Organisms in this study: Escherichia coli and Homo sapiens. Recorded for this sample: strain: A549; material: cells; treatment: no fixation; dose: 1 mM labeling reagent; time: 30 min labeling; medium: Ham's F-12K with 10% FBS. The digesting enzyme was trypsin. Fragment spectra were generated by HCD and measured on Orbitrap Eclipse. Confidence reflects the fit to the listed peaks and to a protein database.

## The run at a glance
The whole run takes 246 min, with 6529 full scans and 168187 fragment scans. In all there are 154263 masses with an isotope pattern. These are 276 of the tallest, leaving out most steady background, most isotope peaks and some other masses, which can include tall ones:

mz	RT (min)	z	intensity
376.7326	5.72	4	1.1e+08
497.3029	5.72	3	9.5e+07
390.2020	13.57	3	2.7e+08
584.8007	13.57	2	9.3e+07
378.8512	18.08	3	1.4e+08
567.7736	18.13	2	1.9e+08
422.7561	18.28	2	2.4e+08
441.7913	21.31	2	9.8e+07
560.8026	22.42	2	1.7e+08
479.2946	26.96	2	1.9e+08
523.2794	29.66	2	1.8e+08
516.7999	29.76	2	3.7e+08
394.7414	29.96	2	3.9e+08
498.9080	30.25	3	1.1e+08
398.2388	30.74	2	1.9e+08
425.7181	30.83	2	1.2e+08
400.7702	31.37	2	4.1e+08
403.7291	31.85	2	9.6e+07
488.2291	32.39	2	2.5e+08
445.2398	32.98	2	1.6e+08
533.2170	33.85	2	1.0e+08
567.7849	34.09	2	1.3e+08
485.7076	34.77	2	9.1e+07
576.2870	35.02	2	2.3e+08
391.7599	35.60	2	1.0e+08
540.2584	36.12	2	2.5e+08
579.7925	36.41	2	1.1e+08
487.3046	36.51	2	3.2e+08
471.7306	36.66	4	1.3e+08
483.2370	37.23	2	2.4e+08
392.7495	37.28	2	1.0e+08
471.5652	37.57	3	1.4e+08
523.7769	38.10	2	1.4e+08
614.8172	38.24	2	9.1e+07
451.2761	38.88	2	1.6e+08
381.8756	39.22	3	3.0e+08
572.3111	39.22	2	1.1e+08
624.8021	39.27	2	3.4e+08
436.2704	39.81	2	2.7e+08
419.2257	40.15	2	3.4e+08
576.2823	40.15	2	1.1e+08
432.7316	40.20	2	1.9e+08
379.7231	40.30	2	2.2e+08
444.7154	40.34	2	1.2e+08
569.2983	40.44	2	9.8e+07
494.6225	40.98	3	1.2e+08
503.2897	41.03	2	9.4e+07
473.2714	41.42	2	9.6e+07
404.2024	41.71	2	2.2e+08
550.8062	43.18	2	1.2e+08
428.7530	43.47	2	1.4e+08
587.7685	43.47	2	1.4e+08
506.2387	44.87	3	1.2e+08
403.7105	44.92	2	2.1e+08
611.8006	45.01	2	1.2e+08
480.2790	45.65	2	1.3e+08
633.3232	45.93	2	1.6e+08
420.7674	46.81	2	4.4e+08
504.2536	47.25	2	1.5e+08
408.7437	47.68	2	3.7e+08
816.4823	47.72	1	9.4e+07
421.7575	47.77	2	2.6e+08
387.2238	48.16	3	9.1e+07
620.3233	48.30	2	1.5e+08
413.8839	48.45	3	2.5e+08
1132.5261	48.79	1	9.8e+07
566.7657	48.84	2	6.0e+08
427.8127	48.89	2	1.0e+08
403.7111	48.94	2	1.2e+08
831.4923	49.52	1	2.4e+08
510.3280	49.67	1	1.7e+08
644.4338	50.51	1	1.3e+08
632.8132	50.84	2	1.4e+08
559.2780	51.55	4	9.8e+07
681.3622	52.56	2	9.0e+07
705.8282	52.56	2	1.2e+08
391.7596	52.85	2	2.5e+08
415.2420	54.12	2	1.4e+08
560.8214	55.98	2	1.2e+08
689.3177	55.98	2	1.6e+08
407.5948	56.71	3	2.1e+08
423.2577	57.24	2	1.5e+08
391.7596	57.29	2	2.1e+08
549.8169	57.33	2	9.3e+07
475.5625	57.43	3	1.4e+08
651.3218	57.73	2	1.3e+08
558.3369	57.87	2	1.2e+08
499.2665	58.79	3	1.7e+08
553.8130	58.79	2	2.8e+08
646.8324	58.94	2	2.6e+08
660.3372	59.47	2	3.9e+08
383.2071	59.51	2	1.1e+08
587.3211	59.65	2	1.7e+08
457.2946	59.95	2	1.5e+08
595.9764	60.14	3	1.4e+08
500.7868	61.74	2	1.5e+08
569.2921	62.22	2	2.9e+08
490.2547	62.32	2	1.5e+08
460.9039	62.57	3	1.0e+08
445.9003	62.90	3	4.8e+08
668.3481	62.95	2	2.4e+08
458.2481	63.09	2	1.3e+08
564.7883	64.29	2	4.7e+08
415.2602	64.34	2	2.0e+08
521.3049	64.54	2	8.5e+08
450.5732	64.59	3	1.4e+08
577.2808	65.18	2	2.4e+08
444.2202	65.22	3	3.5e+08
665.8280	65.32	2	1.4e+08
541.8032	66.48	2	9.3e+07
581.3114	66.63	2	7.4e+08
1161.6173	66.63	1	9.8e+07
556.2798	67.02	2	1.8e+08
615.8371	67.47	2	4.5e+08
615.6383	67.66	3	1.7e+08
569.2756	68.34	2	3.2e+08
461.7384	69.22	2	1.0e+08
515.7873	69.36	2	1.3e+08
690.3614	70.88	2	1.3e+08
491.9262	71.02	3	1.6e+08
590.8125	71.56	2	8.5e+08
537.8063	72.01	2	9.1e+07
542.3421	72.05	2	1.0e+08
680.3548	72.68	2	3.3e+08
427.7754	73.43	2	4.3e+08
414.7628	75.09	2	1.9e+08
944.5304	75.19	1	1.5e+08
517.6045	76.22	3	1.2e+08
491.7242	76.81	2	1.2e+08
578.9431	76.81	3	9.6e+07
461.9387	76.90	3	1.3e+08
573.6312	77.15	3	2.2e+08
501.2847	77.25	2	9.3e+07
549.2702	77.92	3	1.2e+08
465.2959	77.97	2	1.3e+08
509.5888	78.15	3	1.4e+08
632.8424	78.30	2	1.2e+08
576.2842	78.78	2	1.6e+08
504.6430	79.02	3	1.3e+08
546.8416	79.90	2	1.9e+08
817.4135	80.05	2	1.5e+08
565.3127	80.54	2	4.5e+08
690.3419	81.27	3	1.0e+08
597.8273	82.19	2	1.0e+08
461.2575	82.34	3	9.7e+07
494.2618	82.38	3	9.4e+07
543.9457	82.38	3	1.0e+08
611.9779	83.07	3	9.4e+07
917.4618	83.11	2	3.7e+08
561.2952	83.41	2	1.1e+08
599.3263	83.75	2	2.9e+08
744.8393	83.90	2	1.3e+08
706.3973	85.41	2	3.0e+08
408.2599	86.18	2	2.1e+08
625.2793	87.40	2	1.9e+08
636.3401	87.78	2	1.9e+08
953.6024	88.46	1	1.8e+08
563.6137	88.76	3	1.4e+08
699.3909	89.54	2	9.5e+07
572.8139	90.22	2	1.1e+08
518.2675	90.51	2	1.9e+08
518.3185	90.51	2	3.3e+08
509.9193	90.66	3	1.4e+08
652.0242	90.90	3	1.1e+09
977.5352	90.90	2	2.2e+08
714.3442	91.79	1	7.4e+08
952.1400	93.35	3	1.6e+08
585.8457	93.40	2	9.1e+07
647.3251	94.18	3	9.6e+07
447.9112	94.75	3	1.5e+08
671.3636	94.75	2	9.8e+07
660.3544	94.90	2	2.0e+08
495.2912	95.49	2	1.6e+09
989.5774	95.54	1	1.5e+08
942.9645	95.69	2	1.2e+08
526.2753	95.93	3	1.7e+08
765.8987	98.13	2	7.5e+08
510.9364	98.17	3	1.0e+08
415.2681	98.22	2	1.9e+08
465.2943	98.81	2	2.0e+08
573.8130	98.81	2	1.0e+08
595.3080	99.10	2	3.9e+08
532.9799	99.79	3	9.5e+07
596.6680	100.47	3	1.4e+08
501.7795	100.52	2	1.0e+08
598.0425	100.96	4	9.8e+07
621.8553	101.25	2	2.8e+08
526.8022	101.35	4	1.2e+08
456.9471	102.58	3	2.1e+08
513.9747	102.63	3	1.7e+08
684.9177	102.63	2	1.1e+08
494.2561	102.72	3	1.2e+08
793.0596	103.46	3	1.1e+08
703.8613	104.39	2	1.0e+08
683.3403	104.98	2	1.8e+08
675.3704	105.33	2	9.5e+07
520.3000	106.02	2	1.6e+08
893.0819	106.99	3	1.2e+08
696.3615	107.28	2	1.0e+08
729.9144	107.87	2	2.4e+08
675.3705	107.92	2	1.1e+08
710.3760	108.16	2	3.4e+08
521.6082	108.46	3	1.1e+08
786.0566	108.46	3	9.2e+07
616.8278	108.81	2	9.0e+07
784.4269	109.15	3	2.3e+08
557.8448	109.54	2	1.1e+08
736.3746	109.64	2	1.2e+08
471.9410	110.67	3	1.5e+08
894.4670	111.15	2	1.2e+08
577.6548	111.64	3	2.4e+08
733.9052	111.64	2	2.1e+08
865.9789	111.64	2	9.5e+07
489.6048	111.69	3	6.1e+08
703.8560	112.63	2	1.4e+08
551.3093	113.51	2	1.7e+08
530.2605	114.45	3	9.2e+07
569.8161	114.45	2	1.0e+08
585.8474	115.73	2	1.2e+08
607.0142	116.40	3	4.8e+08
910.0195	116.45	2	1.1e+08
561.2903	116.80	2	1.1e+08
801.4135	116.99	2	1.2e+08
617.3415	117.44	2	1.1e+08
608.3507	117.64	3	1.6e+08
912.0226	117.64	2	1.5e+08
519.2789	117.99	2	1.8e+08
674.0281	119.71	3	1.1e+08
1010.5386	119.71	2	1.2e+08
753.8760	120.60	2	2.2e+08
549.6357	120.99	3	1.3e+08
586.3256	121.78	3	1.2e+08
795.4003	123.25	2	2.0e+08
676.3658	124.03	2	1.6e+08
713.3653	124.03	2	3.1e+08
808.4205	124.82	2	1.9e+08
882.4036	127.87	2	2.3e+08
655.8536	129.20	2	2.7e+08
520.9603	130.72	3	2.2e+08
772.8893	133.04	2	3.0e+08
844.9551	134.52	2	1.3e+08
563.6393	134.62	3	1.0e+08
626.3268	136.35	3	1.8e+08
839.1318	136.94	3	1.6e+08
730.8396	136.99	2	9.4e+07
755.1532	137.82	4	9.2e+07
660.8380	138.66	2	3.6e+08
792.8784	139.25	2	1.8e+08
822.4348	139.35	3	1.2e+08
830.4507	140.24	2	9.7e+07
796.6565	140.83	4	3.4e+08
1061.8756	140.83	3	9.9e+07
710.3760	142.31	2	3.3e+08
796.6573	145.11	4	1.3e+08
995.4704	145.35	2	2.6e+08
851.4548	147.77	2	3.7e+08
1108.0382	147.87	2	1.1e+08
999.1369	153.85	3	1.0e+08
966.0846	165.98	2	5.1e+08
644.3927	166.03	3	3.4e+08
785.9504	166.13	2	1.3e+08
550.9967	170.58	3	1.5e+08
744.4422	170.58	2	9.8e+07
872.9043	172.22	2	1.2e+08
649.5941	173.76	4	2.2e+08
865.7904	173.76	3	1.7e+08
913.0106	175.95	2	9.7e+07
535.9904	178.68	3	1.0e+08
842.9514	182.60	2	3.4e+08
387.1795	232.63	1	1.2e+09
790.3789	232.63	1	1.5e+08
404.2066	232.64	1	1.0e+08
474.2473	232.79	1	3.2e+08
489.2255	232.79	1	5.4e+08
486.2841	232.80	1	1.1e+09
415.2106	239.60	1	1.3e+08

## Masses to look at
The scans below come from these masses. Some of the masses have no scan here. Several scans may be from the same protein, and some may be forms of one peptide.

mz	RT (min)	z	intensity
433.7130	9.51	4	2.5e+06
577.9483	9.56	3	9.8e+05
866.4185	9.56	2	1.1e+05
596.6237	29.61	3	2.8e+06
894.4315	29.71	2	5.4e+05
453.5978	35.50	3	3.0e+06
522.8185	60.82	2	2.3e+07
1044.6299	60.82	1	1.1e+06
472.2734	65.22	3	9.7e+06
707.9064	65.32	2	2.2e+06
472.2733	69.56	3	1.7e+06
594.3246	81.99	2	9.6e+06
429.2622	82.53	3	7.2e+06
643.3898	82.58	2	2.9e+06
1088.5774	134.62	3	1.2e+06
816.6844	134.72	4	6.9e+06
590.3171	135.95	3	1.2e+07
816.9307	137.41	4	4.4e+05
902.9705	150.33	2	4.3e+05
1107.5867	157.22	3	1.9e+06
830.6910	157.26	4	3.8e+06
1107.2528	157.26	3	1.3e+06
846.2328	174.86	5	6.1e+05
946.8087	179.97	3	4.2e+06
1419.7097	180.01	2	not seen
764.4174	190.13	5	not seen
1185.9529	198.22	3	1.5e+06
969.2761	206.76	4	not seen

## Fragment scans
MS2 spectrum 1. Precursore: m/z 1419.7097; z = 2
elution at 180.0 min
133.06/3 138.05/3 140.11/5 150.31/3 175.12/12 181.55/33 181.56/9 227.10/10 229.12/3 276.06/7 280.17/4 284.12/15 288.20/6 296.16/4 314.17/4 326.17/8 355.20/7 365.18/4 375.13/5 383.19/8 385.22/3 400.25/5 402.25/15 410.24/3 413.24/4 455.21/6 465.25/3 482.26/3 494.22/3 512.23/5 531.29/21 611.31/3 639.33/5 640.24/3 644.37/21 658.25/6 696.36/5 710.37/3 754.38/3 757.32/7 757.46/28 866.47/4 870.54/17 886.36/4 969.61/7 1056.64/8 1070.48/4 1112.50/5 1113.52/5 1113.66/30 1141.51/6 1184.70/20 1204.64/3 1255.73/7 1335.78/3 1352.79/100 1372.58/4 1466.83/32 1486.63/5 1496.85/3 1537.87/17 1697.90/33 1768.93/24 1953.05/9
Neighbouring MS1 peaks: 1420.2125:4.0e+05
ID: DC(cam)VGPEVEK(prop)AC(cam)ANPAAGSVILLENLR
Posterior probability: 90%
From: Phosphoglycerate kinase 1 (PGK1, P00558)
Matched peaks: {"175.12": "y1", "227.10": "internal PE", "229.12": "internal EV", "276.06": "b2", "284.12": "internal GPE", "288.20": "y2", "296.16": "internal EK(prop)-H2O", "314.17": "internal EK(prop)", "326.17": "internal PEV", "375.13": "b3", "383.19": "internal VGPE", "385.22": "y3-NH3", "402.25": "y3", "413.24": "internal VEK(prop)", "455.21": "internal PEVE", "531.29": "y4", "639.33": "internal PEVEK(prop)", "640.24": "b6-H2O", "644.37": "y5", "658.25": "b6", "710.37": "internal PEVEK(prop)A", "757.32": "b7", "757.46": "y6", "870.54": "y7", "886.36": "b8", "969.61": "y8", "1056.64": "y9", "1070.48": "b9", "1113.52": "a10", "1113.66": "y10", "1141.51": "b10", "1184.70": "y11", "1255.73": "y12", "1352.79": "y13", "1372.58": "b12", "1466.83": "y14", "1486.63": "b13", "1537.87": "y15", "1697.90": "y16", "1768.93": "y17", "1953.05": "y18"}

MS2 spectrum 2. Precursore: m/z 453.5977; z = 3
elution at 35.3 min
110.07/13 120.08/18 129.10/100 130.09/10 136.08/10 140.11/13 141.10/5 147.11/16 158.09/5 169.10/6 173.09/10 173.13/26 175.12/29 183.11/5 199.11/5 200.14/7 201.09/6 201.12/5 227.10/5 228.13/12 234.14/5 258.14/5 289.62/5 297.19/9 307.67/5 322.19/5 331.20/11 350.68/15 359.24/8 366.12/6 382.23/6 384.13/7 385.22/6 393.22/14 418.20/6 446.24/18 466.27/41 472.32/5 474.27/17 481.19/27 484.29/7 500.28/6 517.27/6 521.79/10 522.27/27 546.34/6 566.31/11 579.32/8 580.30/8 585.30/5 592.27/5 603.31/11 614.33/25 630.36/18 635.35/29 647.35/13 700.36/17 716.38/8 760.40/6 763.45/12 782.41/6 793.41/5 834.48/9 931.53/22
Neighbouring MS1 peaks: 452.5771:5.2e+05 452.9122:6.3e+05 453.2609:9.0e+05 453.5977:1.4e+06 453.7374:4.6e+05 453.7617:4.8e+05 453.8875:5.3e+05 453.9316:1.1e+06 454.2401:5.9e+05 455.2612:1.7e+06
ID: VKAEPAKIEAFR
Posterior probability: 99%
From: Phosphoglycerate kinase 1 (PGK1, P00558)
Matched peaks: {"120.08": "imm(F)", "141.10": "b3-H2O 2+", "158.09": "y1-NH3", "175.12": "y1", "297.19": "internal PAK", "322.19": "y2", "382.23": "y6 2+", "393.22": "y3", "466.27": "y8 2+", "521.79": "y9-H2O 2+", "522.27": "y4", "566.31": "y10 2+", "630.36": "y11 2+", "635.35": "y5", "763.45": "y6", "834.48": "y7", "931.53": "y8"}
Another precursor seems to contribute: HMDPPPAPVQDR/3 at m/z 453.89, with b3 384.13, y3 418.20, b4 481.19, y4 517.27, y5 614.33, y7 782.41

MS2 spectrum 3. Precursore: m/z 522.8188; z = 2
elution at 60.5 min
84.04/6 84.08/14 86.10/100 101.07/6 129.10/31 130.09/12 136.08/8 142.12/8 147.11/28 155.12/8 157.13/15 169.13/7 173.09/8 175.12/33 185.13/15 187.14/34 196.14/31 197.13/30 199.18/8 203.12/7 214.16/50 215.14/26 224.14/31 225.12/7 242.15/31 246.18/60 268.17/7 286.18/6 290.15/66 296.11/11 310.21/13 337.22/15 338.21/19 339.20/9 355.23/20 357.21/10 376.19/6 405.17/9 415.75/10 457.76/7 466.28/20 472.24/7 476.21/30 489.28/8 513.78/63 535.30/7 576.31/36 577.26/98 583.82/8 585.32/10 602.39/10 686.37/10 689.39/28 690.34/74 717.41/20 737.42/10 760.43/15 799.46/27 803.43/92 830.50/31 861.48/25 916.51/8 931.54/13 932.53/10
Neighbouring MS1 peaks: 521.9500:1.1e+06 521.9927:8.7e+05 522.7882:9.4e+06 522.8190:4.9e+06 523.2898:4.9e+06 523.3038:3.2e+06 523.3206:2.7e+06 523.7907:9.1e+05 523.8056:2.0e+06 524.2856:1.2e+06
ID: LTLDKLDVK
Posterior probability: 99%
From: Phosphoglycerate kinase 1 (PGK1, P00558)
Matched peaks: {"84.08": "imm(K-NH3)", "86.10": "imm(L/I)", "129.10": "y1-H2O", "130.09": "y1-NH3", "147.11": "y1", "187.14": "a2", "197.13": "b2-H2O", "215.14": "b2", "246.18": "y2", "286.18": "b5 2+", "310.21": "b3-H2O", "357.21": "internal LDK", "415.75": "y7 2+", "466.28": "y8 2+", "472.24": "internal DKLD", "602.39": "y5", "717.41": "y6", "799.46": "b7", "830.50": "y7", "931.54": "y8"}
Another precursor seems to contribute: QLLLTADDR/2 at m/z 522.79, with y1 175.12, b2 242.15, y2 290.15, b3 355.23, y3 405.17, y4 476.21, y5 577.26, y6 690.34, y7 803.43, y8 916.51

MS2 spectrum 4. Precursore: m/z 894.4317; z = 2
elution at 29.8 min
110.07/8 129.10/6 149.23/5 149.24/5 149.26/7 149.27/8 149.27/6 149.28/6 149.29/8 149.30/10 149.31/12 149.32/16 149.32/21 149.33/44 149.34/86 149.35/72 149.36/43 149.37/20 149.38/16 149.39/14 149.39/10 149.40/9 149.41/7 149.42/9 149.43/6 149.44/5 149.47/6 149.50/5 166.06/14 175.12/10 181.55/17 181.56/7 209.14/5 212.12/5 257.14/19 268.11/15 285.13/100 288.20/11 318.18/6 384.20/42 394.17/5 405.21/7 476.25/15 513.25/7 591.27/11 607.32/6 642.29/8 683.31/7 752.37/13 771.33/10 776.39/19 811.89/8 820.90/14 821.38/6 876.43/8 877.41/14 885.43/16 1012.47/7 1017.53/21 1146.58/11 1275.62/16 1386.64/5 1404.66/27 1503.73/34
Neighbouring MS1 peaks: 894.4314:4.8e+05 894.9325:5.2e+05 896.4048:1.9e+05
ID: FHVEEEGK(prop)GKDASGNK
Posterior probability: 90%
From: Phosphoglycerate kinase 1 (PGK1, P00558)
Matched peaks: {"110.07": "imm(H)", "129.10": "y1-H2O", "257.14": "a2", "285.13": "b2", "318.18": "y3", "384.20": "b3", "405.21": "y4", "476.25": "y5", "513.25": "b4", "591.27": "y6", "642.29": "b5", "752.37": "y14 2+", "771.33": "b6", "776.39": "y8", "811.89": "y15-H2O 2+", "820.90": "y15 2+", "821.38": "b15 2+", "885.43": "p-H2O 2+", "1012.47": "b8", "1017.53": "y10", "1146.58": "y11", "1275.62": "y12", "1386.64": "y13-H2O", "1404.66": "y13", "1503.73": "y14"}

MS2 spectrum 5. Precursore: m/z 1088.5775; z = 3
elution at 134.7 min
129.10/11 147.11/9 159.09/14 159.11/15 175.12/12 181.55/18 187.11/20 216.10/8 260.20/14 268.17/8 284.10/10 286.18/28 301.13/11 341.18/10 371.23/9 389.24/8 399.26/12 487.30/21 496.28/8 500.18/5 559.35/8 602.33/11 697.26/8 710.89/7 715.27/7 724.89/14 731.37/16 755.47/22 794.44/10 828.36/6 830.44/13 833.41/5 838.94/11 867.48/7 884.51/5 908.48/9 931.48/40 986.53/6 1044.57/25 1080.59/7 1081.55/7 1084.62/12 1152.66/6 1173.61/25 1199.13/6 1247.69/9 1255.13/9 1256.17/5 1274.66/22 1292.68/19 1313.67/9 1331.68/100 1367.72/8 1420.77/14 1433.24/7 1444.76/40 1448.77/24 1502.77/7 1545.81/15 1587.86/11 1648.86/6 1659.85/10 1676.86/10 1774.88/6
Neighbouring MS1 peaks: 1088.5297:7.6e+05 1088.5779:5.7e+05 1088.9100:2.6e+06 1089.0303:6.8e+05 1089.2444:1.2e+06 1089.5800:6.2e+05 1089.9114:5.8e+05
ID: SVVLMSHLGRPDGVPMPDKYSLEPVAVELK
Posterior probability: 99%
From: Phosphoglycerate kinase 1 (PGK1, P00558)
Matched peaks: {"129.10": "y1-H2O", "147.11": "y1", "159.11": "a2", "187.11": "b2", "260.20": "y2", "268.17": "b3-H2O", "286.18": "b3", "341.18": "internal PDK", "371.23": "y3-H2O", "389.24": "y3", "399.26": "b4", "496.28": "internal PVAVE", "559.35": "y5", "724.89": "b14 2+", "755.47": "y7", "794.44": "y14 2+", "838.94": "b16 2+", "867.48": "b8", "884.51": "y8", "908.48": "y16 2+", "986.53": "y18 2+", "1080.59": "b10", "1081.55": "b20-H2O 2+", "1084.62": "y10", "1199.13": "y22 2+", "1247.69": "y11", "1255.13": "b23 2+", "1274.66": "b12-H2O", "1292.68": "b12", "1331.68": "b13-H2O", "1367.72": "y25 2+", "1420.77": "a14", "1433.24": "y26 2+", "1448.77": "b14", "1502.77": "b28 2+", "1545.81": "b15", "1587.86": "y14", "1648.86": "a16", "1676.86": "b16"}
Another precursor seems to contribute: WNTDNTLGTEITVEDQLAR/2 at m/z 1088.53, with y1 175.12, b2 301.13, y4 487.30, y5 602.33, y6 731.37, y7 830.44, y8 931.48, y9 1044.57, y10 1173.61, y13 1444.76, y15 1659.85, y16 1774.88

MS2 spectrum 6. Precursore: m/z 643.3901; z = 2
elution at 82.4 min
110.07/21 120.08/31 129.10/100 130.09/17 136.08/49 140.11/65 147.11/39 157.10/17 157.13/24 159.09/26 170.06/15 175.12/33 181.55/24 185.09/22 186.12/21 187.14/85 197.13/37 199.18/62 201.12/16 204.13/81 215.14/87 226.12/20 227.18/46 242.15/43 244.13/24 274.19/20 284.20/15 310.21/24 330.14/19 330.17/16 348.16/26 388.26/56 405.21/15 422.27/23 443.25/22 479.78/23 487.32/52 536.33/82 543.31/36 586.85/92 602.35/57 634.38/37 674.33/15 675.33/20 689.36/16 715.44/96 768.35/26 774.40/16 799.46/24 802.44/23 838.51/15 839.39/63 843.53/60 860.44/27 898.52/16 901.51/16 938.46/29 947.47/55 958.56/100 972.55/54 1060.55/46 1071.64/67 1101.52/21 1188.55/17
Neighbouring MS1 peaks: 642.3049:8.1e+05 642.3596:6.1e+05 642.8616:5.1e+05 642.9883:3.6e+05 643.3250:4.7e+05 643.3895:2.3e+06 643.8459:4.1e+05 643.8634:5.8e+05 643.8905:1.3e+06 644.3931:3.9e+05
Relative to scan 3, this peptide measures about 241.14 Da heavier. The peaks in common include that scan's b2, b7 and y1. Moved by the same mass, divided by the ion's charge: scan 3's y2 to 487.32 (y4 here), y5 to 843.53 (y7 here), y6 to 958.56 (y8 here), y7 to 1071.64 (y9 here), y7 2+ to 536.33 (y9 2+ here).
ID: LTLDKLDVK(prop)GK
Posterior probability: 90%
From: Phosphoglycerate kinase 1 (PGK1, P00558)
Matched peaks: {"129.10": "y1-H2O", "130.09": "y1-NH3", "147.11": "y1", "186.12": "y2-H2O", "187.14": "a2", "197.13": "b2-H2O", "204.13": "y2", "215.14": "b2", "242.15": "internal K(prop)G", "244.13": "internal DK", "284.20": "internal VK(prop)", "310.21": "b3-H2O", "330.17": "internal TLD", "388.26": "y3", "422.27": "y7 2+", "443.25": "b4", "479.78": "y8 2+", "487.32": "y4", "536.33": "y9 2+", "586.85": "y10 2+", "602.35": "y5", "634.38": "p-H2O 2+", "715.44": "y6", "799.46": "b7", "843.53": "y7", "898.52": "b8", "958.56": "y8", "1071.64": "y9"}

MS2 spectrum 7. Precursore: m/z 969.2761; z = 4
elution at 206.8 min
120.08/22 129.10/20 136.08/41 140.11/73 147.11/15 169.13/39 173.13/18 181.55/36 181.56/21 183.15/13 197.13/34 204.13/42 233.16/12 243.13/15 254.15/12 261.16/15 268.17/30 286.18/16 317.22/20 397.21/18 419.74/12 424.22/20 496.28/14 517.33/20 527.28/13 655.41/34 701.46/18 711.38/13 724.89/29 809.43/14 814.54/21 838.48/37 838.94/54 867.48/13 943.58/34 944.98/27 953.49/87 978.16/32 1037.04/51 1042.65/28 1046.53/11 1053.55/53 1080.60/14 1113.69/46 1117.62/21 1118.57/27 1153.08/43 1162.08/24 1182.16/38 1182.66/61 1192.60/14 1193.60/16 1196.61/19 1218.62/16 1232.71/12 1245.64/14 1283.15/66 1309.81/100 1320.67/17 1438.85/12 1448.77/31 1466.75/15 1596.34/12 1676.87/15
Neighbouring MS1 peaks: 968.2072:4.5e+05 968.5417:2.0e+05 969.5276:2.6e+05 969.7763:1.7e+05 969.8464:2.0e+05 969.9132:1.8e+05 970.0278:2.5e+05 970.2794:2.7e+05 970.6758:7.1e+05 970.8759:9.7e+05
Against scan 5, this peptide measures about 610.36 Da heavier. Shared peaks include that scan's b3, b8, b10, b14, b14 2+, b16, b16 2+ and y1.
ID: SVVLMSHLGRPDGVPMPDK(prop)YSLEPVAVELK(prop)SLLGK
Posterior probability: 90%
From: Phosphoglycerate kinase 1 (PGK1, P00558)
Matched peaks: {"129.10": "y1-H2O", "136.08": "imm(Y)", "147.11": "y1", "169.13": "internal VP-CO", "197.13": "internal VP", "204.13": "y2", "243.13": "internal LE", "254.15": "internal GVP", "268.17": "b3-H2O", "286.18": "b3", "317.22": "y3", "397.21": "internal PDK(prop)", "496.28": "internal PVAVE", "517.33": "y5", "655.41": "y12 2+", "701.46": "y6", "724.89": "b14 2+", "814.54": "y7", "838.94": "b16 2+", "867.48": "b8", "943.58": "y8", "944.98": "b18 2+", "1037.04": "b19 2+", "1042.65": "y9", "1080.60": "b10", "1113.69": "y10", "1118.57": "b20 2+", "1153.08": "b21-H2O 2+", "1162.08": "b21 2+", "1218.62": "b22 2+", "1283.15": "b23 2+", "1309.81": "y12", "1438.85": "y13", "1448.77": "b14", "1676.87": "b16"}

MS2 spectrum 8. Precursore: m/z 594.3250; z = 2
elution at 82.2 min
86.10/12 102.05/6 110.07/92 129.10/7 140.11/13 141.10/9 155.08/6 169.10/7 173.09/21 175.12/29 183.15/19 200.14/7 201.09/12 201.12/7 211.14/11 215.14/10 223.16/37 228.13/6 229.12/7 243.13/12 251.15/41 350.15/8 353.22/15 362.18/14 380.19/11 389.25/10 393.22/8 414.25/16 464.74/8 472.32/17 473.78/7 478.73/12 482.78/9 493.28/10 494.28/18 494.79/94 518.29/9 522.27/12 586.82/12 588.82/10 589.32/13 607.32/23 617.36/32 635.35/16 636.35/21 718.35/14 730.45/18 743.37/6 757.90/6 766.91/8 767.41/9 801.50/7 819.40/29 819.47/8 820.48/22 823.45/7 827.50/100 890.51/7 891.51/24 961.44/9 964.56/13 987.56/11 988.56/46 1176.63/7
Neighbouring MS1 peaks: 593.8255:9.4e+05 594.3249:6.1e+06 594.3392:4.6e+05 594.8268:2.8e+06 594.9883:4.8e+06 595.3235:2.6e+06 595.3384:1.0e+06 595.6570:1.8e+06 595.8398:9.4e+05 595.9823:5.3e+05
ID: AEPAK(prop)IEAFR
Posterior probability: 40%
From: Phosphoglycerate kinase 1 (PGK1, P00558), if the peptide is right
Matched peaks: {"86.10": "imm(L/I)", "102.05": "imm(E)", "173.09": "a2", "175.12": "y1", "201.09": "b2", "393.22": "y3", "494.28": "y8 2+", "522.27": "y4", "635.35": "y5", "819.47": "y6", "890.51": "y7", "987.56": "y8"}

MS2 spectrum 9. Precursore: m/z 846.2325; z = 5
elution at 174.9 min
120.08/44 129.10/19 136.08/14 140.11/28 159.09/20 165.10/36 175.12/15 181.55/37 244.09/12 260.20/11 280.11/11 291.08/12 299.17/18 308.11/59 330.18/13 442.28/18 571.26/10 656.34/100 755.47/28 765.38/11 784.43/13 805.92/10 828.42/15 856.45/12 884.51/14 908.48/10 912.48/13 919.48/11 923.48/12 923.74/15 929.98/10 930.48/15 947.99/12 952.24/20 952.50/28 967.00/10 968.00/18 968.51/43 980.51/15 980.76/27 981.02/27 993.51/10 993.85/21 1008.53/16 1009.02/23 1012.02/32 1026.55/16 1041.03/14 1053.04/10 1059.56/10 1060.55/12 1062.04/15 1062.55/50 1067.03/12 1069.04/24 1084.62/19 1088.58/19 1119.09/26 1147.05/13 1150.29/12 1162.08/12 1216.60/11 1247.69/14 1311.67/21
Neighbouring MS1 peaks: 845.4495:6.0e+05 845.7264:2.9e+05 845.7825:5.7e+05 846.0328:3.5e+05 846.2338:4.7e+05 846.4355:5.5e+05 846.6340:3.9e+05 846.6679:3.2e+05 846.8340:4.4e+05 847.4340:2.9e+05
ID: FC(cam)LDN(deam)GAK(prop)SVVLMSHLGRPDGVPMPDKYSLEPVAVELK as its M+1 isotope
Posterior probability: 40%
From: Phosphoglycerate kinase 1 (PGK1, P00558), if the peptide is right
Matched peaks: {"120.08": "imm(F)", "129.10": "y1-H2O", "136.08": "imm(Y)", "244.09": "internal N(deam)GA", "260.20": "y2", "280.11": "a2", "308.11": "b2", "755.47": "y7", "884.51": "y8", "908.48": "y16 2+", "993.51": "y27 3+", "993.85": "y27 3+ 13C", "1026.55": "y28 3+", "1059.56": "y29 3+", "1084.62": "y10", "1088.58": "y30 3+", "1247.69": "y11"}

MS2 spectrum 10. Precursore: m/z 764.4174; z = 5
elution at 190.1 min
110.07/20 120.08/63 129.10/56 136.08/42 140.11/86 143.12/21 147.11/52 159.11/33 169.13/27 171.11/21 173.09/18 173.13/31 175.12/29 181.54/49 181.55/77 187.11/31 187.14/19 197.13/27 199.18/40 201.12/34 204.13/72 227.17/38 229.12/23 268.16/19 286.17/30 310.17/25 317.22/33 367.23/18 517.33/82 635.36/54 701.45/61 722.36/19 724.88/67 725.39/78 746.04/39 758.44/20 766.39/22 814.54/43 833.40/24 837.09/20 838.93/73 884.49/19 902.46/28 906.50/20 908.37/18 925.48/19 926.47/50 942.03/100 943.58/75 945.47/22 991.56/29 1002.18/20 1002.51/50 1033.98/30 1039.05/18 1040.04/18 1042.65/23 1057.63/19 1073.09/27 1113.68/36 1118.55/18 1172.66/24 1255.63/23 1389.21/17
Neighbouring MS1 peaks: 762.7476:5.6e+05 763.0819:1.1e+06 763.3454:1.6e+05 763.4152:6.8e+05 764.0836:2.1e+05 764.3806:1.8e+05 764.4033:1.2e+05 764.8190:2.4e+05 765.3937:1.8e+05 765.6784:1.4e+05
ID: SVVLMSHLGRPDGVPMPDKYSLEPVAVELK(prop)SLLGK
Posterior probability: 40%
From: Phosphoglycerate kinase 1 (PGK1, P00558), if the peptide is right
Matched peaks: {"110.07": "imm(H)", "129.10": "y1-H2O", "136.08": "imm(Y)", "147.11": "y1", "159.11": "y3 2+", "187.11": "b2", "204.13": "y2", "268.16": "b3-H2O", "286.17": "b3", "317.22": "y3", "367.23": "internal PVAV", "517.33": "y5", "701.45": "y6", "724.88": "b14 2+", "725.39": "b14 2+ 13C", "814.54": "y7", "837.09": "b23 3+", "838.93": "b16 2+", "902.46": "b25 3+", "943.58": "y8", "1002.18": "b28 3+", "1002.51": "b28 3+ 13C", "1042.65": "y9", "1113.68": "y10"}

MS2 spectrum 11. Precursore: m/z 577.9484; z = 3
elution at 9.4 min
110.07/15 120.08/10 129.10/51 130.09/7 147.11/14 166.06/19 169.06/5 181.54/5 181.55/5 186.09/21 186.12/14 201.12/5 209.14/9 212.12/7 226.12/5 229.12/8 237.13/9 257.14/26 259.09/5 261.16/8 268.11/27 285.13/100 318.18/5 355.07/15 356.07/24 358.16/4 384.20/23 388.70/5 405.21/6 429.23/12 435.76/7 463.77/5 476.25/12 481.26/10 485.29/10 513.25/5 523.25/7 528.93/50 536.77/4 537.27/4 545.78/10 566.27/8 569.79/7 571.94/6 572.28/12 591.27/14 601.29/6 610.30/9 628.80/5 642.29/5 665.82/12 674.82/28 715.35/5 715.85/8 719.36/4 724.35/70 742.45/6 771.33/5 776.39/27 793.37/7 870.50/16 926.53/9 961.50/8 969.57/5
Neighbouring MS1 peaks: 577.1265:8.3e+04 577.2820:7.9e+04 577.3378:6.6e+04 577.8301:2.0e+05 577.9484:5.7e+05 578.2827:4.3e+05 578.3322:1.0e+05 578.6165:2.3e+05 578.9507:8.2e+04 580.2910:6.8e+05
Compared with scan 4, this peptide measures about 56.03 Da lighter. Shared peaks include scan 4's b4, b5, b6, y3, y4, y5, y6 and y8. Moved by the same mass, divided by the ion's charge: scan 4's y10 to 961.50, y14 2+ to 724.35.
ID: FHVEEEGKGKDASGNK
Posterior probability: 99%
From: Phosphoglycerate kinase 1 (PGK1, P00558)
Matched peaks: {"110.07": "imm(H)", "120.08": "imm(F)", "129.10": "y1-H2O", "130.09": "y1-NH3", "147.11": "y1", "186.12": "internal GK", "201.12": "internal VE-CO", "209.14": "internal HV-CO", "229.12": "internal VE", "237.13": "internal HV", "257.14": "a2", "259.09": "internal EE", "261.16": "y2", "285.13": "b2", "318.18": "y3", "358.16": "internal VEE", "384.20": "b3", "388.70": "y8 2+", "405.21": "y4", "476.25": "y5", "481.26": "y10 2+", "513.25": "b4", "528.93": "y15 3+", "536.77": "y11-H2O 2+", "537.27": "y11-H2O 2+ 13C", "545.78": "y11 2+", "571.94": "p-H2O 3+", "572.28": "p-NH3 3+", "591.27": "y6", "601.29": "y12-H2O 2+", "610.30": "y12 2+", "628.80": "b11 2+", "642.29": "b5", "665.82": "y13-H2O 2+", "674.82": "y13 2+", "715.35": "y14-H2O 2+", "715.85": "y14-NH3 2+", "719.36": "y7", "724.35": "y14 2+", "771.33": "b6", "776.39": "y8", "961.50": "y10"}

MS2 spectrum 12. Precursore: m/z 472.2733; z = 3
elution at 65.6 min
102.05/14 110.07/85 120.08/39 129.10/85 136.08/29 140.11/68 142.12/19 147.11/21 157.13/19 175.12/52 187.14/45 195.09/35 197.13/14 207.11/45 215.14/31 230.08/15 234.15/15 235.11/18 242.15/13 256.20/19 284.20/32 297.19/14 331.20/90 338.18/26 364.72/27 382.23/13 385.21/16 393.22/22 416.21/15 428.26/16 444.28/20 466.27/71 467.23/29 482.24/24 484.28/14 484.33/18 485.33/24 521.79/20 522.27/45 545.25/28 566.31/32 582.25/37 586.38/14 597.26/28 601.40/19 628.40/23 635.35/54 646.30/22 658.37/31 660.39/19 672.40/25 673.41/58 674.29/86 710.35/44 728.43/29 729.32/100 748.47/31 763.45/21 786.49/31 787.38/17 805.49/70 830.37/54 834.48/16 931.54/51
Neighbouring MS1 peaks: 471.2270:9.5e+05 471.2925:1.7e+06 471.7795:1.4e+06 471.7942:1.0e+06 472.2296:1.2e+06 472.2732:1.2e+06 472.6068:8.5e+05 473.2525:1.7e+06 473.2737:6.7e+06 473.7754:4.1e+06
Relative to scan 2, this peptide measures about 56.03 Da heavier. The peaks in common include that scan's y4, y5, y6, y6 2+, y7, y8, y8 2+ and y10 2+. Shifted by that mass, divided by the ion's charge: scan 2's y11 2+ to 658.37.
ID: VK(prop)AEPAKIEAFR
Posterior probability: 90%
From: Phosphoglycerate kinase 1 (PGK1, P00558)
Matched peaks: {"102.05": "imm(E)", "120.08": "imm(F)", "175.12": "y1", "256.20": "a2", "284.20": "b2", "297.19": "internal PAK", "382.23": "y6 2+", "385.21": "internal K(prop)AE", "393.22": "y3", "466.27": "y8 2+", "484.28": "b4", "521.79": "y9-H2O 2+", "522.27": "y4", "566.31": "y10 2+", "635.35": "y5", "658.37": "y11 2+", "763.45": "y6", "834.48": "y7", "931.54": "y8"}

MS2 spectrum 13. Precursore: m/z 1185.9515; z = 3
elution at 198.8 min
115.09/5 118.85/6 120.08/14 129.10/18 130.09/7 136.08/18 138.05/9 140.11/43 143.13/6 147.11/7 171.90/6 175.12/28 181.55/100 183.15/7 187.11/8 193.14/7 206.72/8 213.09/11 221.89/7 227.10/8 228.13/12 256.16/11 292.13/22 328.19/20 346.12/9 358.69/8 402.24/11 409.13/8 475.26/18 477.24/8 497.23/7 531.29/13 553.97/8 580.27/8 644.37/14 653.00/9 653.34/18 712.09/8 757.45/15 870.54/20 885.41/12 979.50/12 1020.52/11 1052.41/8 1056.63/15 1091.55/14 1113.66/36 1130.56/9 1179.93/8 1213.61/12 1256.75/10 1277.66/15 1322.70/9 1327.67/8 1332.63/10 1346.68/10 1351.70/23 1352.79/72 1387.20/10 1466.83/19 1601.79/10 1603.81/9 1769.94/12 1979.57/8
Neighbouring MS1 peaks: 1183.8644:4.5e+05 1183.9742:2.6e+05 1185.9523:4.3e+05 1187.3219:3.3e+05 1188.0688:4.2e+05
ID: DVLFLKDC(cam)VGPEVEK(prop)AC(cam)ANPAAGSVILLENLR as its M+2 isotope
Posterior probability: 35%
From: Phosphoglycerate kinase 1 (PGK1, P00558), if the peptide is right
Matched peaks: {"120.08": "imm(F)", "175.12": "y1", "187.11": "a2", "328.19": "b3", "346.12": "internal C(cam)AN", "402.24": "y3", "475.26": "b4", "531.29": "y4", "644.37": "y5", "757.45": "y6", "870.54": "y7", "1056.63": "y9", "1113.66": "y10", "1130.56": "b10-NH3", "1352.79": "y13", "1466.83": "y14", "1601.79": "b14"}

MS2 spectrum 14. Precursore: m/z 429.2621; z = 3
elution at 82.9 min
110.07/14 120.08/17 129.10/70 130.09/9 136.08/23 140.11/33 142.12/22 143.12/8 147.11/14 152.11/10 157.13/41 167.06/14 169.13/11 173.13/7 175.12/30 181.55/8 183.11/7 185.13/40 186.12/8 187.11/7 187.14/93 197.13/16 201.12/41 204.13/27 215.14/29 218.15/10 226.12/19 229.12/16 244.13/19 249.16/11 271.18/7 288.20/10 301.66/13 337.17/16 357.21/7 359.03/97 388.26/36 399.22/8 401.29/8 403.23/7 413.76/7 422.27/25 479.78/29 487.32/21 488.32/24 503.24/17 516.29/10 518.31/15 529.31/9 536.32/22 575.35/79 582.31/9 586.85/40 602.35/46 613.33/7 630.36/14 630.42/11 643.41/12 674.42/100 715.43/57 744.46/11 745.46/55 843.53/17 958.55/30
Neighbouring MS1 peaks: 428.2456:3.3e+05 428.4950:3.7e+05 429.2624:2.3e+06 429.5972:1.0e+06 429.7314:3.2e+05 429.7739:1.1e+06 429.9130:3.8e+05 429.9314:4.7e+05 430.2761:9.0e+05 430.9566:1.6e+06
The same neutral mass as scan 6, at another charge and at about the same time. Recurring here: that scan's y5, y6, y7, y7 2+, y8, y8 2+, y9 2+ and y10 2+.
ID: LTLDKLDVK(prop)GK
Posterior probability: 90%
From: Phosphoglycerate kinase 1 (PGK1, P00558)
Matched peaks: {"129.10": "y1-H2O", "130.09": "y1-NH3", "147.11": "y1", "186.12": "y2-H2O", "187.11": "y2-NH3", "187.14": "a2", "197.13": "b2-H2O", "204.13": "y2", "215.14": "b2", "357.21": "internal LDK", "388.26": "y3", "399.22": "internal DVK(prop)", "413.76": "y7-NH3 2+", "422.27": "y7 2+", "479.78": "y8 2+", "487.32": "y4", "536.32": "y9 2+", "586.85": "y10 2+", "602.35": "y5", "715.43": "y6", "843.53": "y7", "958.55": "y8"}

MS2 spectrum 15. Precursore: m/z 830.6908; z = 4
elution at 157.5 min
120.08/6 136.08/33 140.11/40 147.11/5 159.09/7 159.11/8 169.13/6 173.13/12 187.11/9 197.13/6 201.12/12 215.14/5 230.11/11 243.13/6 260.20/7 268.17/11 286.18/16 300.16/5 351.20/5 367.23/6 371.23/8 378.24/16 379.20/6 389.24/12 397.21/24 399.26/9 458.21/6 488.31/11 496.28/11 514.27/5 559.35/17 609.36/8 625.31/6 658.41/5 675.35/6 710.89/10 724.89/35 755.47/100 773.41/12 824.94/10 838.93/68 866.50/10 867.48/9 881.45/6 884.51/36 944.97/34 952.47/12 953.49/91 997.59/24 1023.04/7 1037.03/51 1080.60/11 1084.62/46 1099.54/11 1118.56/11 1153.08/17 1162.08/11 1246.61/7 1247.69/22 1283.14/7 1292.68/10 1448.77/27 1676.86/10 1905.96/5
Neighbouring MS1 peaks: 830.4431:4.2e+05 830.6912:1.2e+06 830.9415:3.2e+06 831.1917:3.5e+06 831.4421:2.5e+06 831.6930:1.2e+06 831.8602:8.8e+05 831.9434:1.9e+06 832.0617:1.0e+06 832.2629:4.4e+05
Against scan 5, the neutral mass is about 56.02 Da heavier. The peaks in common include scan 5's y1, y2, y3, y5, y7, y8, y10 and y11. Shifted by that mass, divided by the ion's charge: that scan's b23 2+ to 1283.14.
ID: SVVLMSHLGRPDGVPMPDK(prop)YSLEPVAVELK
Posterior probability: 90%
From: Phosphoglycerate kinase 1 (PGK1, P00558)
Matched peaks: {"136.08": "imm(Y)", "147.11": "y1", "159.11": "a2", "169.13": "internal VP-CO", "173.13": "internal SL-CO", "187.11": "b2", "197.13": "internal VP", "201.12": "internal SL", "215.14": "internal LE-CO", "243.13": "internal LE", "260.20": "y2", "268.17": "b3-H2O", "286.18": "b3", "300.16": "internal DK(prop)", "367.23": "internal PVAV", "371.23": "y3-H2O", "378.24": "y7 2+", "389.24": "y3", "397.21": "internal PDK(prop)", "399.26": "b4", "488.31": "y4", "496.28": "internal PVAVE", "559.35": "y5", "609.36": "internal PVAVEL", "625.31": "internal PMPDK(prop)", "658.41": "y6", "675.35": "b13 2+", "724.89": "b14 2+", "755.47": "y7", "773.41": "b15 2+", "838.93": "b16 2+", "866.50": "y8-H2O", "867.48": "b8", "884.51": "y8", "944.97": "b18 2+", "997.59": "y9", "1037.03": "b19 2+", "1080.60": "b10", "1084.62": "y10", "1118.56": "b20 2+", "1153.08": "b21-H2O 2+", "1162.08": "b21 2+", "1247.69": "y11", "1283.14": "b23 2+", "1292.68": "b12", "1448.77": "b14", "1676.86": "b16"}

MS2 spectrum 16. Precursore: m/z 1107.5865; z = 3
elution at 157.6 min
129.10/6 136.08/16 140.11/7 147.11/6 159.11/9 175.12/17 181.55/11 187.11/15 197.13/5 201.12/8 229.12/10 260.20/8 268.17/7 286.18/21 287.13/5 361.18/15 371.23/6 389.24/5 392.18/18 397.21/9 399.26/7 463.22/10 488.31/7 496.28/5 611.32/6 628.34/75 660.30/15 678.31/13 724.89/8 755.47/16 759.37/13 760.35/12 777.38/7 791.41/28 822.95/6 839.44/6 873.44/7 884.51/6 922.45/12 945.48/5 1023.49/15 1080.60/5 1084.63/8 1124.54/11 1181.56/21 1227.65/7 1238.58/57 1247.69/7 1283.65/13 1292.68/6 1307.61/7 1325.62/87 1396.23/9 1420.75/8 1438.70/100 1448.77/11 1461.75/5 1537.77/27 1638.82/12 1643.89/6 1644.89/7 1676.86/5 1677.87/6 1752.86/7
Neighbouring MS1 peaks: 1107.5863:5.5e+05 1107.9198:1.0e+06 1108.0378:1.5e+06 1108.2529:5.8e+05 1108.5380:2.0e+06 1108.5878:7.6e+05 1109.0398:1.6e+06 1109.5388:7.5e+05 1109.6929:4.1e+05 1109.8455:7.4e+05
Compared with scan 5, the neutral mass is about 57.03 Da heavier. Shared peaks include that scan's b16, y1, y2, y3, y7, y8, y10 and y11. Moved by the same mass, divided by the ion's charge: scan 5's b23 2+ to 1283.65, y14 to 1644.89, y14 2+ to 822.95, y22 2+ to 1227.65, y25 2+ to 1396.23.
ID: SVVLMSHLGRPDGVPMPDK(cam)YSLEPVAVELK
Posterior probability: 60%
Competing matches: SVVLMSHLGRPDGVPMPD(cam)KYSLEPVAVELK (10%)
The peaks do not settle the modification site.
From: Phosphoglycerate kinase 1 (PGK1, P00558), if the peptide is right
Matched peaks for the first candidate: {"129.10": "y1-H2O", "136.08": "imm(Y)", "147.11": "y1", "159.11": "a2", "187.11": "b2", "260.20": "y2", "268.17": "b3-H2O", "286.18": "b3", "371.23": "y3-H2O", "389.24": "y3", "397.21": "internal EPVA", "399.26": "b4", "488.31": "y4", "496.28": "internal PVAVE", "724.89": "b14 2+", "755.47": "y7", "822.95": "y14 2+", "884.51": "y8", "1080.60": "b10", "1084.63": "y10", "1227.65": "y22 2+", "1247.69": "y11", "1283.65": "b23 2+", "1292.68": "b12", "1396.23": "y25 2+", "1448.77": "b14", "1461.75": "y26 2+", "1644.89": "y14", "1676.86": "b16", "1677.87": "b16 13C"}

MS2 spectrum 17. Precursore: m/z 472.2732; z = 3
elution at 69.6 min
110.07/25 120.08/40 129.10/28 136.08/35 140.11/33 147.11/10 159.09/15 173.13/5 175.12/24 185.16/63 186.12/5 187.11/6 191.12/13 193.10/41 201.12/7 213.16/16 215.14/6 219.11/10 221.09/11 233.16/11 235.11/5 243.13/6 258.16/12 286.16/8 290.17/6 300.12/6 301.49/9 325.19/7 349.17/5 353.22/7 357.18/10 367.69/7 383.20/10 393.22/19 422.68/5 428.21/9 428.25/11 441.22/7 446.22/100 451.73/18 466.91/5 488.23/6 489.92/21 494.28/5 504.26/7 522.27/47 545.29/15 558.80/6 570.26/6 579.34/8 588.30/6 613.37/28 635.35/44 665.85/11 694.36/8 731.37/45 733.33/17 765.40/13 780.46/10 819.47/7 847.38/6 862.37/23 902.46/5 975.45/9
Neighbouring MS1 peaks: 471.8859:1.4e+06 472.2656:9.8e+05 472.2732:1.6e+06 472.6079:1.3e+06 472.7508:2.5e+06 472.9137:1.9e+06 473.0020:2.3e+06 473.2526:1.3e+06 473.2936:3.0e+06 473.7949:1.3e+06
The same precursor as scan 12, but 4 min later. A modification may sit on another residue here, which would move the fragments between the two sites. Shared peaks include scan 12's y1, y3, y4 and y5.
ID: VKAEPAK(prop)IEAFR
Posterior probability: 90%
From: Phosphoglycerate kinase 1 (PGK1, P00558)
Matched peaks: {"120.08": "imm(F)", "175.12": "y1", "353.22": "internal PAK(prop)", "393.22": "y3", "428.25": "b4", "494.28": "y8 2+", "504.26": "y4-H2O", "522.27": "y4", "635.35": "y5", "780.46": "b7", "819.47": "y6"}

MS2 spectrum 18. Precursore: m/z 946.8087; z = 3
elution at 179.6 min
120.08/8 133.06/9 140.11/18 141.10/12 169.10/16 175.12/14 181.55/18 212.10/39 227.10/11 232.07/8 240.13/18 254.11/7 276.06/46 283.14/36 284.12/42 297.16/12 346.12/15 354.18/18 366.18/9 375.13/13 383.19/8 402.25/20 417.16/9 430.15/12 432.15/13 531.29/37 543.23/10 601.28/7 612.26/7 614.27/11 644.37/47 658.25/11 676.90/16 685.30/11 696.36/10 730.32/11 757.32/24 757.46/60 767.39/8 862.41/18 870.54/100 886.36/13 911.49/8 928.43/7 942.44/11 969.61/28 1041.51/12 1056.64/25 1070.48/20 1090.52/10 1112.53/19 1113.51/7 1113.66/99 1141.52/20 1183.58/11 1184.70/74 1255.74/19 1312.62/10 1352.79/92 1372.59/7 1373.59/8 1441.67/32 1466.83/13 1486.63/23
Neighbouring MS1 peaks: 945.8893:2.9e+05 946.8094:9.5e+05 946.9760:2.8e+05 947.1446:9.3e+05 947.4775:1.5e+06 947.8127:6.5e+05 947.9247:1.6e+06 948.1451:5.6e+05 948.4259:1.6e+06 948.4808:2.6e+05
The same neutral mass as scan 1, in a different charge state and at about the same time. The peaks in common include scan 1's y7, y8, y9, y10, y11, y12, y13 and y14.
ID: DC(cam)VGPEVEK(prop)AC(cam)ANPAAGSVILLENLR
Posterior probability: 90%
From: Phosphoglycerate kinase 1 (PGK1, P00558)
Matched peaks: {"141.10": "internal PA-CO", "169.10": "internal PA", "175.12": "y1", "212.10": "internal NP", "227.10": "internal PE", "232.07": "internal AC(cam)", "240.13": "internal PAA", "276.06": "b2", "283.14": "internal ANP", "284.12": "internal GPE", "297.16": "internal PAAG", "346.12": "internal C(cam)AN", "354.18": "internal ANPA", "375.13": "b3", "383.19": "internal VGPE", "402.25": "y3", "417.16": "internal AC(cam)AN", "432.15": "b4", "531.29": "y4", "644.37": "y5", "658.25": "b6", "676.90": "y13 2+", "757.32": "b7", "757.46": "y6", "870.54": "y7", "886.36": "b8", "969.61": "y8", "1056.64": "y9", "1070.48": "b9", "1113.66": "y10", "1141.52": "b10", "1184.70": "y11", "1255.74": "y12", "1352.79": "y13", "1372.59": "b12", "1373.59": "b12 13C", "1466.83": "y14", "1486.63": "b13"}

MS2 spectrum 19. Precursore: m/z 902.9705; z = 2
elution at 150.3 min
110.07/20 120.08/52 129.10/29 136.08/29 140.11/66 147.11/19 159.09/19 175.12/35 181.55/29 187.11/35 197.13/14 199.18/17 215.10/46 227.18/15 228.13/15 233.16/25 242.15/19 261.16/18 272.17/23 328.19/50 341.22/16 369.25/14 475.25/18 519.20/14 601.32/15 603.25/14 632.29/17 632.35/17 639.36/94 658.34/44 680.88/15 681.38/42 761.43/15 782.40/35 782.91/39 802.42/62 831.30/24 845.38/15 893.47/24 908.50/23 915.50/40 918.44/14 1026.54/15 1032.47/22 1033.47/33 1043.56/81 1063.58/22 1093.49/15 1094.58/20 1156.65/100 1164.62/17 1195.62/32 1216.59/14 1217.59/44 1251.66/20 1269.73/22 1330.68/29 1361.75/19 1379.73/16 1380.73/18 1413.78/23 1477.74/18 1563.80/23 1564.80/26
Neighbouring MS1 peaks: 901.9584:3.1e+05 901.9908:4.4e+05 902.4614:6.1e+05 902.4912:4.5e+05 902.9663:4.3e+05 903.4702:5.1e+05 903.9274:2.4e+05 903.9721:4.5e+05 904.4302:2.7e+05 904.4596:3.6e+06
ID: DVLFLK(prop)DC(cam)VGPEVEK as its M+1 isotope
Posterior probability: 90%
From: Phosphoglycerate kinase 1 (PGK1, P00558)
Matched peaks: {"120.08": "imm(F)", "129.10": "y1-H2O", "147.11": "y1", "187.11": "a2", "215.10": "b2", "328.19": "b3", "475.25": "b4", "601.32": "y5", "658.34": "y6", "1032.47": "y9", "1033.47": "y9 13C", "1216.59": "y10", "1217.59": "y10 13C"}

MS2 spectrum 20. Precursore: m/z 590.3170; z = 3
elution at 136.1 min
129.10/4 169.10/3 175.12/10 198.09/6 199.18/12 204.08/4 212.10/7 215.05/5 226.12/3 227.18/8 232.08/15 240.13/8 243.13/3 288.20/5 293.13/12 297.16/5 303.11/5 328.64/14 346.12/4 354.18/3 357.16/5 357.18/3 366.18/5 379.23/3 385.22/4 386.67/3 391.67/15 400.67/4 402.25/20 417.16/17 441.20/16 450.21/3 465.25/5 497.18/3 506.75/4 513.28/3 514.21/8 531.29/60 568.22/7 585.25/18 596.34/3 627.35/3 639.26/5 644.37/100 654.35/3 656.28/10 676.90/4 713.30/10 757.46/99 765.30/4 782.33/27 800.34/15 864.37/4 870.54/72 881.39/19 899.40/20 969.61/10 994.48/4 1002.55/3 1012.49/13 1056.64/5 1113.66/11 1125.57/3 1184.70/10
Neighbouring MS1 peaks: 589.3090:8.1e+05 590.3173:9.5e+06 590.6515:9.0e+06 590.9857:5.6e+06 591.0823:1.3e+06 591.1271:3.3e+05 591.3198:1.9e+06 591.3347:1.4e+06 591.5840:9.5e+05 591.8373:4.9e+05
Compared with scan 18, this peptide measures about 1069.48 Da lighter. Recurring here: scan 18's y5, y6, y7, y8, y9, y10, y11 and y13 2+. Shifted by that mass: scan 18's b12 to 303.11 (b3 here), b13 to 417.16 (b4 here).
ID: AC(cam)ANPAAGSVILLENLR
Posterior probability: 99%
From: Phosphoglycerate kinase 1 (PGK1, P00558)
Matched peaks: {"169.10": "internal PA", "175.12": "y1", "199.18": "internal IL-CO", "204.08": "a2", "212.10": "internal NP", "227.18": "internal IL", "232.08": "b2", "240.13": "internal PAA", "243.13": "internal LE", "288.20": "y2", "297.16": "internal PAAG", "303.11": "b3", "346.12": "internal C(cam)AN", "354.18": "internal ANPA", "357.18": "internal LEN", "379.23": "y6 2+", "385.22": "y3-NH3", "402.25": "y3", "417.16": "b4", "497.18": "b5-NH3", "513.28": "y4-H2O", "514.21": "b5", "531.29": "y4", "568.22": "b6-NH3", "585.25": "b6", "627.35": "y5-NH3", "639.26": "b7-NH3", "644.37": "y5", "656.28": "b7", "676.90": "y13 2+", "713.30": "b8", "757.46": "y6", "782.33": "b9-H2O", "800.34": "b9", "870.54": "y7", "881.39": "b10-H2O", "899.40": "b10", "969.61": "y8", "994.48": "b11-H2O", "1012.49": "b11", "1056.64": "y9", "1113.66": "y10", "1125.57": "b12", "1184.70": "y11"}

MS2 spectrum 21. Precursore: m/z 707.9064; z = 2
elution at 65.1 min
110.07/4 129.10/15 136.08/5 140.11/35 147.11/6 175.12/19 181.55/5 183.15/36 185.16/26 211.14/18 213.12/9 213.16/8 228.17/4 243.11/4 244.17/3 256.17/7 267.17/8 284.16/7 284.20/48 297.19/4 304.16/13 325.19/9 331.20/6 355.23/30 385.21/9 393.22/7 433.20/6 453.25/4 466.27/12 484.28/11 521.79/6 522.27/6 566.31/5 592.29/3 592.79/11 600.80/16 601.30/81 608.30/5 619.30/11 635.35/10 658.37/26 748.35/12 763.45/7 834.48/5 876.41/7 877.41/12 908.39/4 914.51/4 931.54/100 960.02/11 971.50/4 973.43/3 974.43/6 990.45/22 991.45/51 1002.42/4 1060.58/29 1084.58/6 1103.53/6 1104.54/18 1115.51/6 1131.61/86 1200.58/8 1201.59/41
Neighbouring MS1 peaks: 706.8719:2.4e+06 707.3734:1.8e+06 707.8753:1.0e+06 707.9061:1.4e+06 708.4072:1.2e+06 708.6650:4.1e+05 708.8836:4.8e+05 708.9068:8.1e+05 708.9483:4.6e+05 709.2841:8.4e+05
The same neutral mass as scan 12, in a different charge state and at about the same time. Shared peaks include that scan's y4, y5, y6, y7, y8, y8 2+, y10 2+ and y11 2+.
ID: VK(prop)AEPAKIEAFR
Posterior probability: 90%
From: Phosphoglycerate kinase 1 (PGK1, P00558)
Matched peaks: {"175.12": "y1", "228.17": "internal K(prop)A-CO", "256.17": "internal K(prop)A", "267.17": "b2-NH3", "284.20": "b2", "297.19": "internal PAK", "355.23": "b3", "385.21": "internal K(prop)AE", "393.22": "y3", "466.27": "y8 2+", "484.28": "b4", "521.79": "y9-H2O 2+", "522.27": "y4", "566.31": "y10 2+", "635.35": "y5", "658.37": "y11 2+", "763.45": "y6", "834.48": "y7", "914.51": "y8-NH3", "931.54": "y8", "1060.58": "y9", "1131.61": "y10"}

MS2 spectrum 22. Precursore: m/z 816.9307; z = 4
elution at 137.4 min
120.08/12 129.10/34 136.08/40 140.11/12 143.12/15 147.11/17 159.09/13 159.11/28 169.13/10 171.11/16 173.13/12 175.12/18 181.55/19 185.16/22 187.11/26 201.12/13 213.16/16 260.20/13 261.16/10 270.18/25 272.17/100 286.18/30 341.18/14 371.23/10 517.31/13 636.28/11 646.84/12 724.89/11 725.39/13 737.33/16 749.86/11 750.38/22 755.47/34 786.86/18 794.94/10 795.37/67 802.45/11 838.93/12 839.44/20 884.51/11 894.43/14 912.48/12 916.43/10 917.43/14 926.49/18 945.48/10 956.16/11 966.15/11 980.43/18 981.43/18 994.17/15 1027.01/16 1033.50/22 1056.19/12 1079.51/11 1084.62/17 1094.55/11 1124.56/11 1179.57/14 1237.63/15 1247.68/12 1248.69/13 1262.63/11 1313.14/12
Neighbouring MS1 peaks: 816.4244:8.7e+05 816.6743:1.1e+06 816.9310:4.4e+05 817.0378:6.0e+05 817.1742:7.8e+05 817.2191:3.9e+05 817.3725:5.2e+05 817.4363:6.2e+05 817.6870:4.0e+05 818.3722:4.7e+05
ID: unidentified

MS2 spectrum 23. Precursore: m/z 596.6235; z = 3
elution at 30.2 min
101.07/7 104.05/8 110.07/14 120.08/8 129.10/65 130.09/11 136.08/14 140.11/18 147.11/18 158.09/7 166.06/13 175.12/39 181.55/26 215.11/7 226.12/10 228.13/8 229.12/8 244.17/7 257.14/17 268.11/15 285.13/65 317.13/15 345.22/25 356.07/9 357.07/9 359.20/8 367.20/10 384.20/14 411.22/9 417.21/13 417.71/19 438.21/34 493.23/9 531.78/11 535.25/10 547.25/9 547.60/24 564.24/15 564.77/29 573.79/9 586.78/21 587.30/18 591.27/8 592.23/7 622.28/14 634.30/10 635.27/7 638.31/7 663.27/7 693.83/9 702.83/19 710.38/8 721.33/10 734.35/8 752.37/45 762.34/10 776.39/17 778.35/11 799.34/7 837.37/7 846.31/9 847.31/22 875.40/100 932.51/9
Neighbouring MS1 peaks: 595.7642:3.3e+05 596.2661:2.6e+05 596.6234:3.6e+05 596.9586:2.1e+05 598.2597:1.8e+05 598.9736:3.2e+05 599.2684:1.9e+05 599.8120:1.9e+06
The same neutral mass as scan 4, in a different charge state and at about the same time. Shared peaks include scan 4's b2, b3, y6, y8 and y14 2+.
ID: FHVEEEGK(prop)GKDASGNK
Posterior probability: 85%
From: Phosphoglycerate kinase 1 (PGK1, P00558)
Matched peaks: {"110.07": "imm(H)", "120.08": "imm(F)", "129.10": "y1-H2O", "130.09": "y1-NH3", "147.11": "y1", "257.14": "a2", "285.13": "b2", "384.20": "b3", "535.25": "b9 2+", "547.60": "y15 3+", "573.79": "y11 2+", "591.27": "y6", "638.31": "y12 2+", "693.83": "y13-H2O 2+", "702.83": "y13 2+", "752.37": "y14 2+", "776.39": "y8"}

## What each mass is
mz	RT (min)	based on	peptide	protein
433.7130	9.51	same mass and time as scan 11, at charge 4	FHVEEEGKGKDASGNK	PGK1
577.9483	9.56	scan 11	FHVEEEGKGKDASGNK	PGK1
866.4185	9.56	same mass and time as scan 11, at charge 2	FHVEEEGKGKDASGNK	PGK1
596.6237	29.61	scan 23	FHVEEEGK(prop)GKDASGNK	PGK1
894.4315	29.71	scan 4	FHVEEEGK(prop)GKDASGNK	PGK1
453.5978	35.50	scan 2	VKAEPAKIEAFR	PGK1
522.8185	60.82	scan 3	LTLDKLDVK	PGK1
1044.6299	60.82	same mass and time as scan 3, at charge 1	LTLDKLDVK	PGK1
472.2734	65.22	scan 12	VK(prop)AEPAKIEAFR	PGK1
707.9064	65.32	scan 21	VK(prop)AEPAKIEAFR	PGK1
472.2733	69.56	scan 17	VKAEPAK(prop)IEAFR	PGK1
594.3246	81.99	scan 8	AEPAK(prop)IEAFR (only a guess)	PGK1, if the peptide is right
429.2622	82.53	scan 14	LTLDKLDVK(prop)GK	PGK1
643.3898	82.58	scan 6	LTLDKLDVK(prop)GK	PGK1
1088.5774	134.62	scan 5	SVVLMSHLGRPDGVPMPDKYSLEPVAVELK	PGK1
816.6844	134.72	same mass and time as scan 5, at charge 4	SVVLMSHLGRPDGVPMPDKYSLEPVAVELK	PGK1
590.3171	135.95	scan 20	AC(cam)ANPAAGSVILLENLR	PGK1
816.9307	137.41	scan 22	unknown	-
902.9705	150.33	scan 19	DVLFLK(prop)DC(cam)VGPEVEK as its M+1 isotope	PGK1
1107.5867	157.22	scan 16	SVVLMSHLGRPDGVPMPDK(cam)YSLEPVAVELK (uncertain)	PGK1, if the peptide is right
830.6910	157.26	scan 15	SVVLMSHLGRPDGVPMPDK(prop)YSLEPVAVELK	PGK1
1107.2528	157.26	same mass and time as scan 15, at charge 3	SVVLMSHLGRPDGVPMPDK(prop)YSLEPVAVELK	PGK1
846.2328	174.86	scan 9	FC(cam)LDN(deam)GAK(prop)SVVLMSHLGRPDGVPMPDKYSLEPVAVELK as its M+1 isotope (only a guess)	PGK1, if the peptide is right
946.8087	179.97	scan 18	DC(cam)VGPEVEK(prop)AC(cam)ANPAAGSVILLENLR	PGK1
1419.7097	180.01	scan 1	DC(cam)VGPEVEK(prop)AC(cam)ANPAAGSVILLENLR	PGK1
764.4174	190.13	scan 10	SVVLMSHLGRPDGVPMPDKYSLEPVAVELK(prop)SLLGK (only a guess)	PGK1, if the peptide is right
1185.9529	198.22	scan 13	DVLFLKDC(cam)VGPEVEK(prop)AC(cam)ANPAAGSVILLENLR as its M+2 isotope (only a guess)	PGK1, if the peptide is right
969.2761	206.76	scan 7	SVVLMSHLGRPDGVPMPDK(prop)YSLEPVAVELK(prop)SLLGK	PGK1

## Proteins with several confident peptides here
- Scans 1, 2, 3, 4, 5, 6, 7, 11, 12, 14, 15, 17, 18, 19, 20, 21 and 23: 9 peptides of Phosphoglycerate kinase 1 (PGK1, P00558). These scans cover residues 7-17 and 57-151 of its 417 residues. Scans 8, 9, 10, 13 and 16 may belong here too.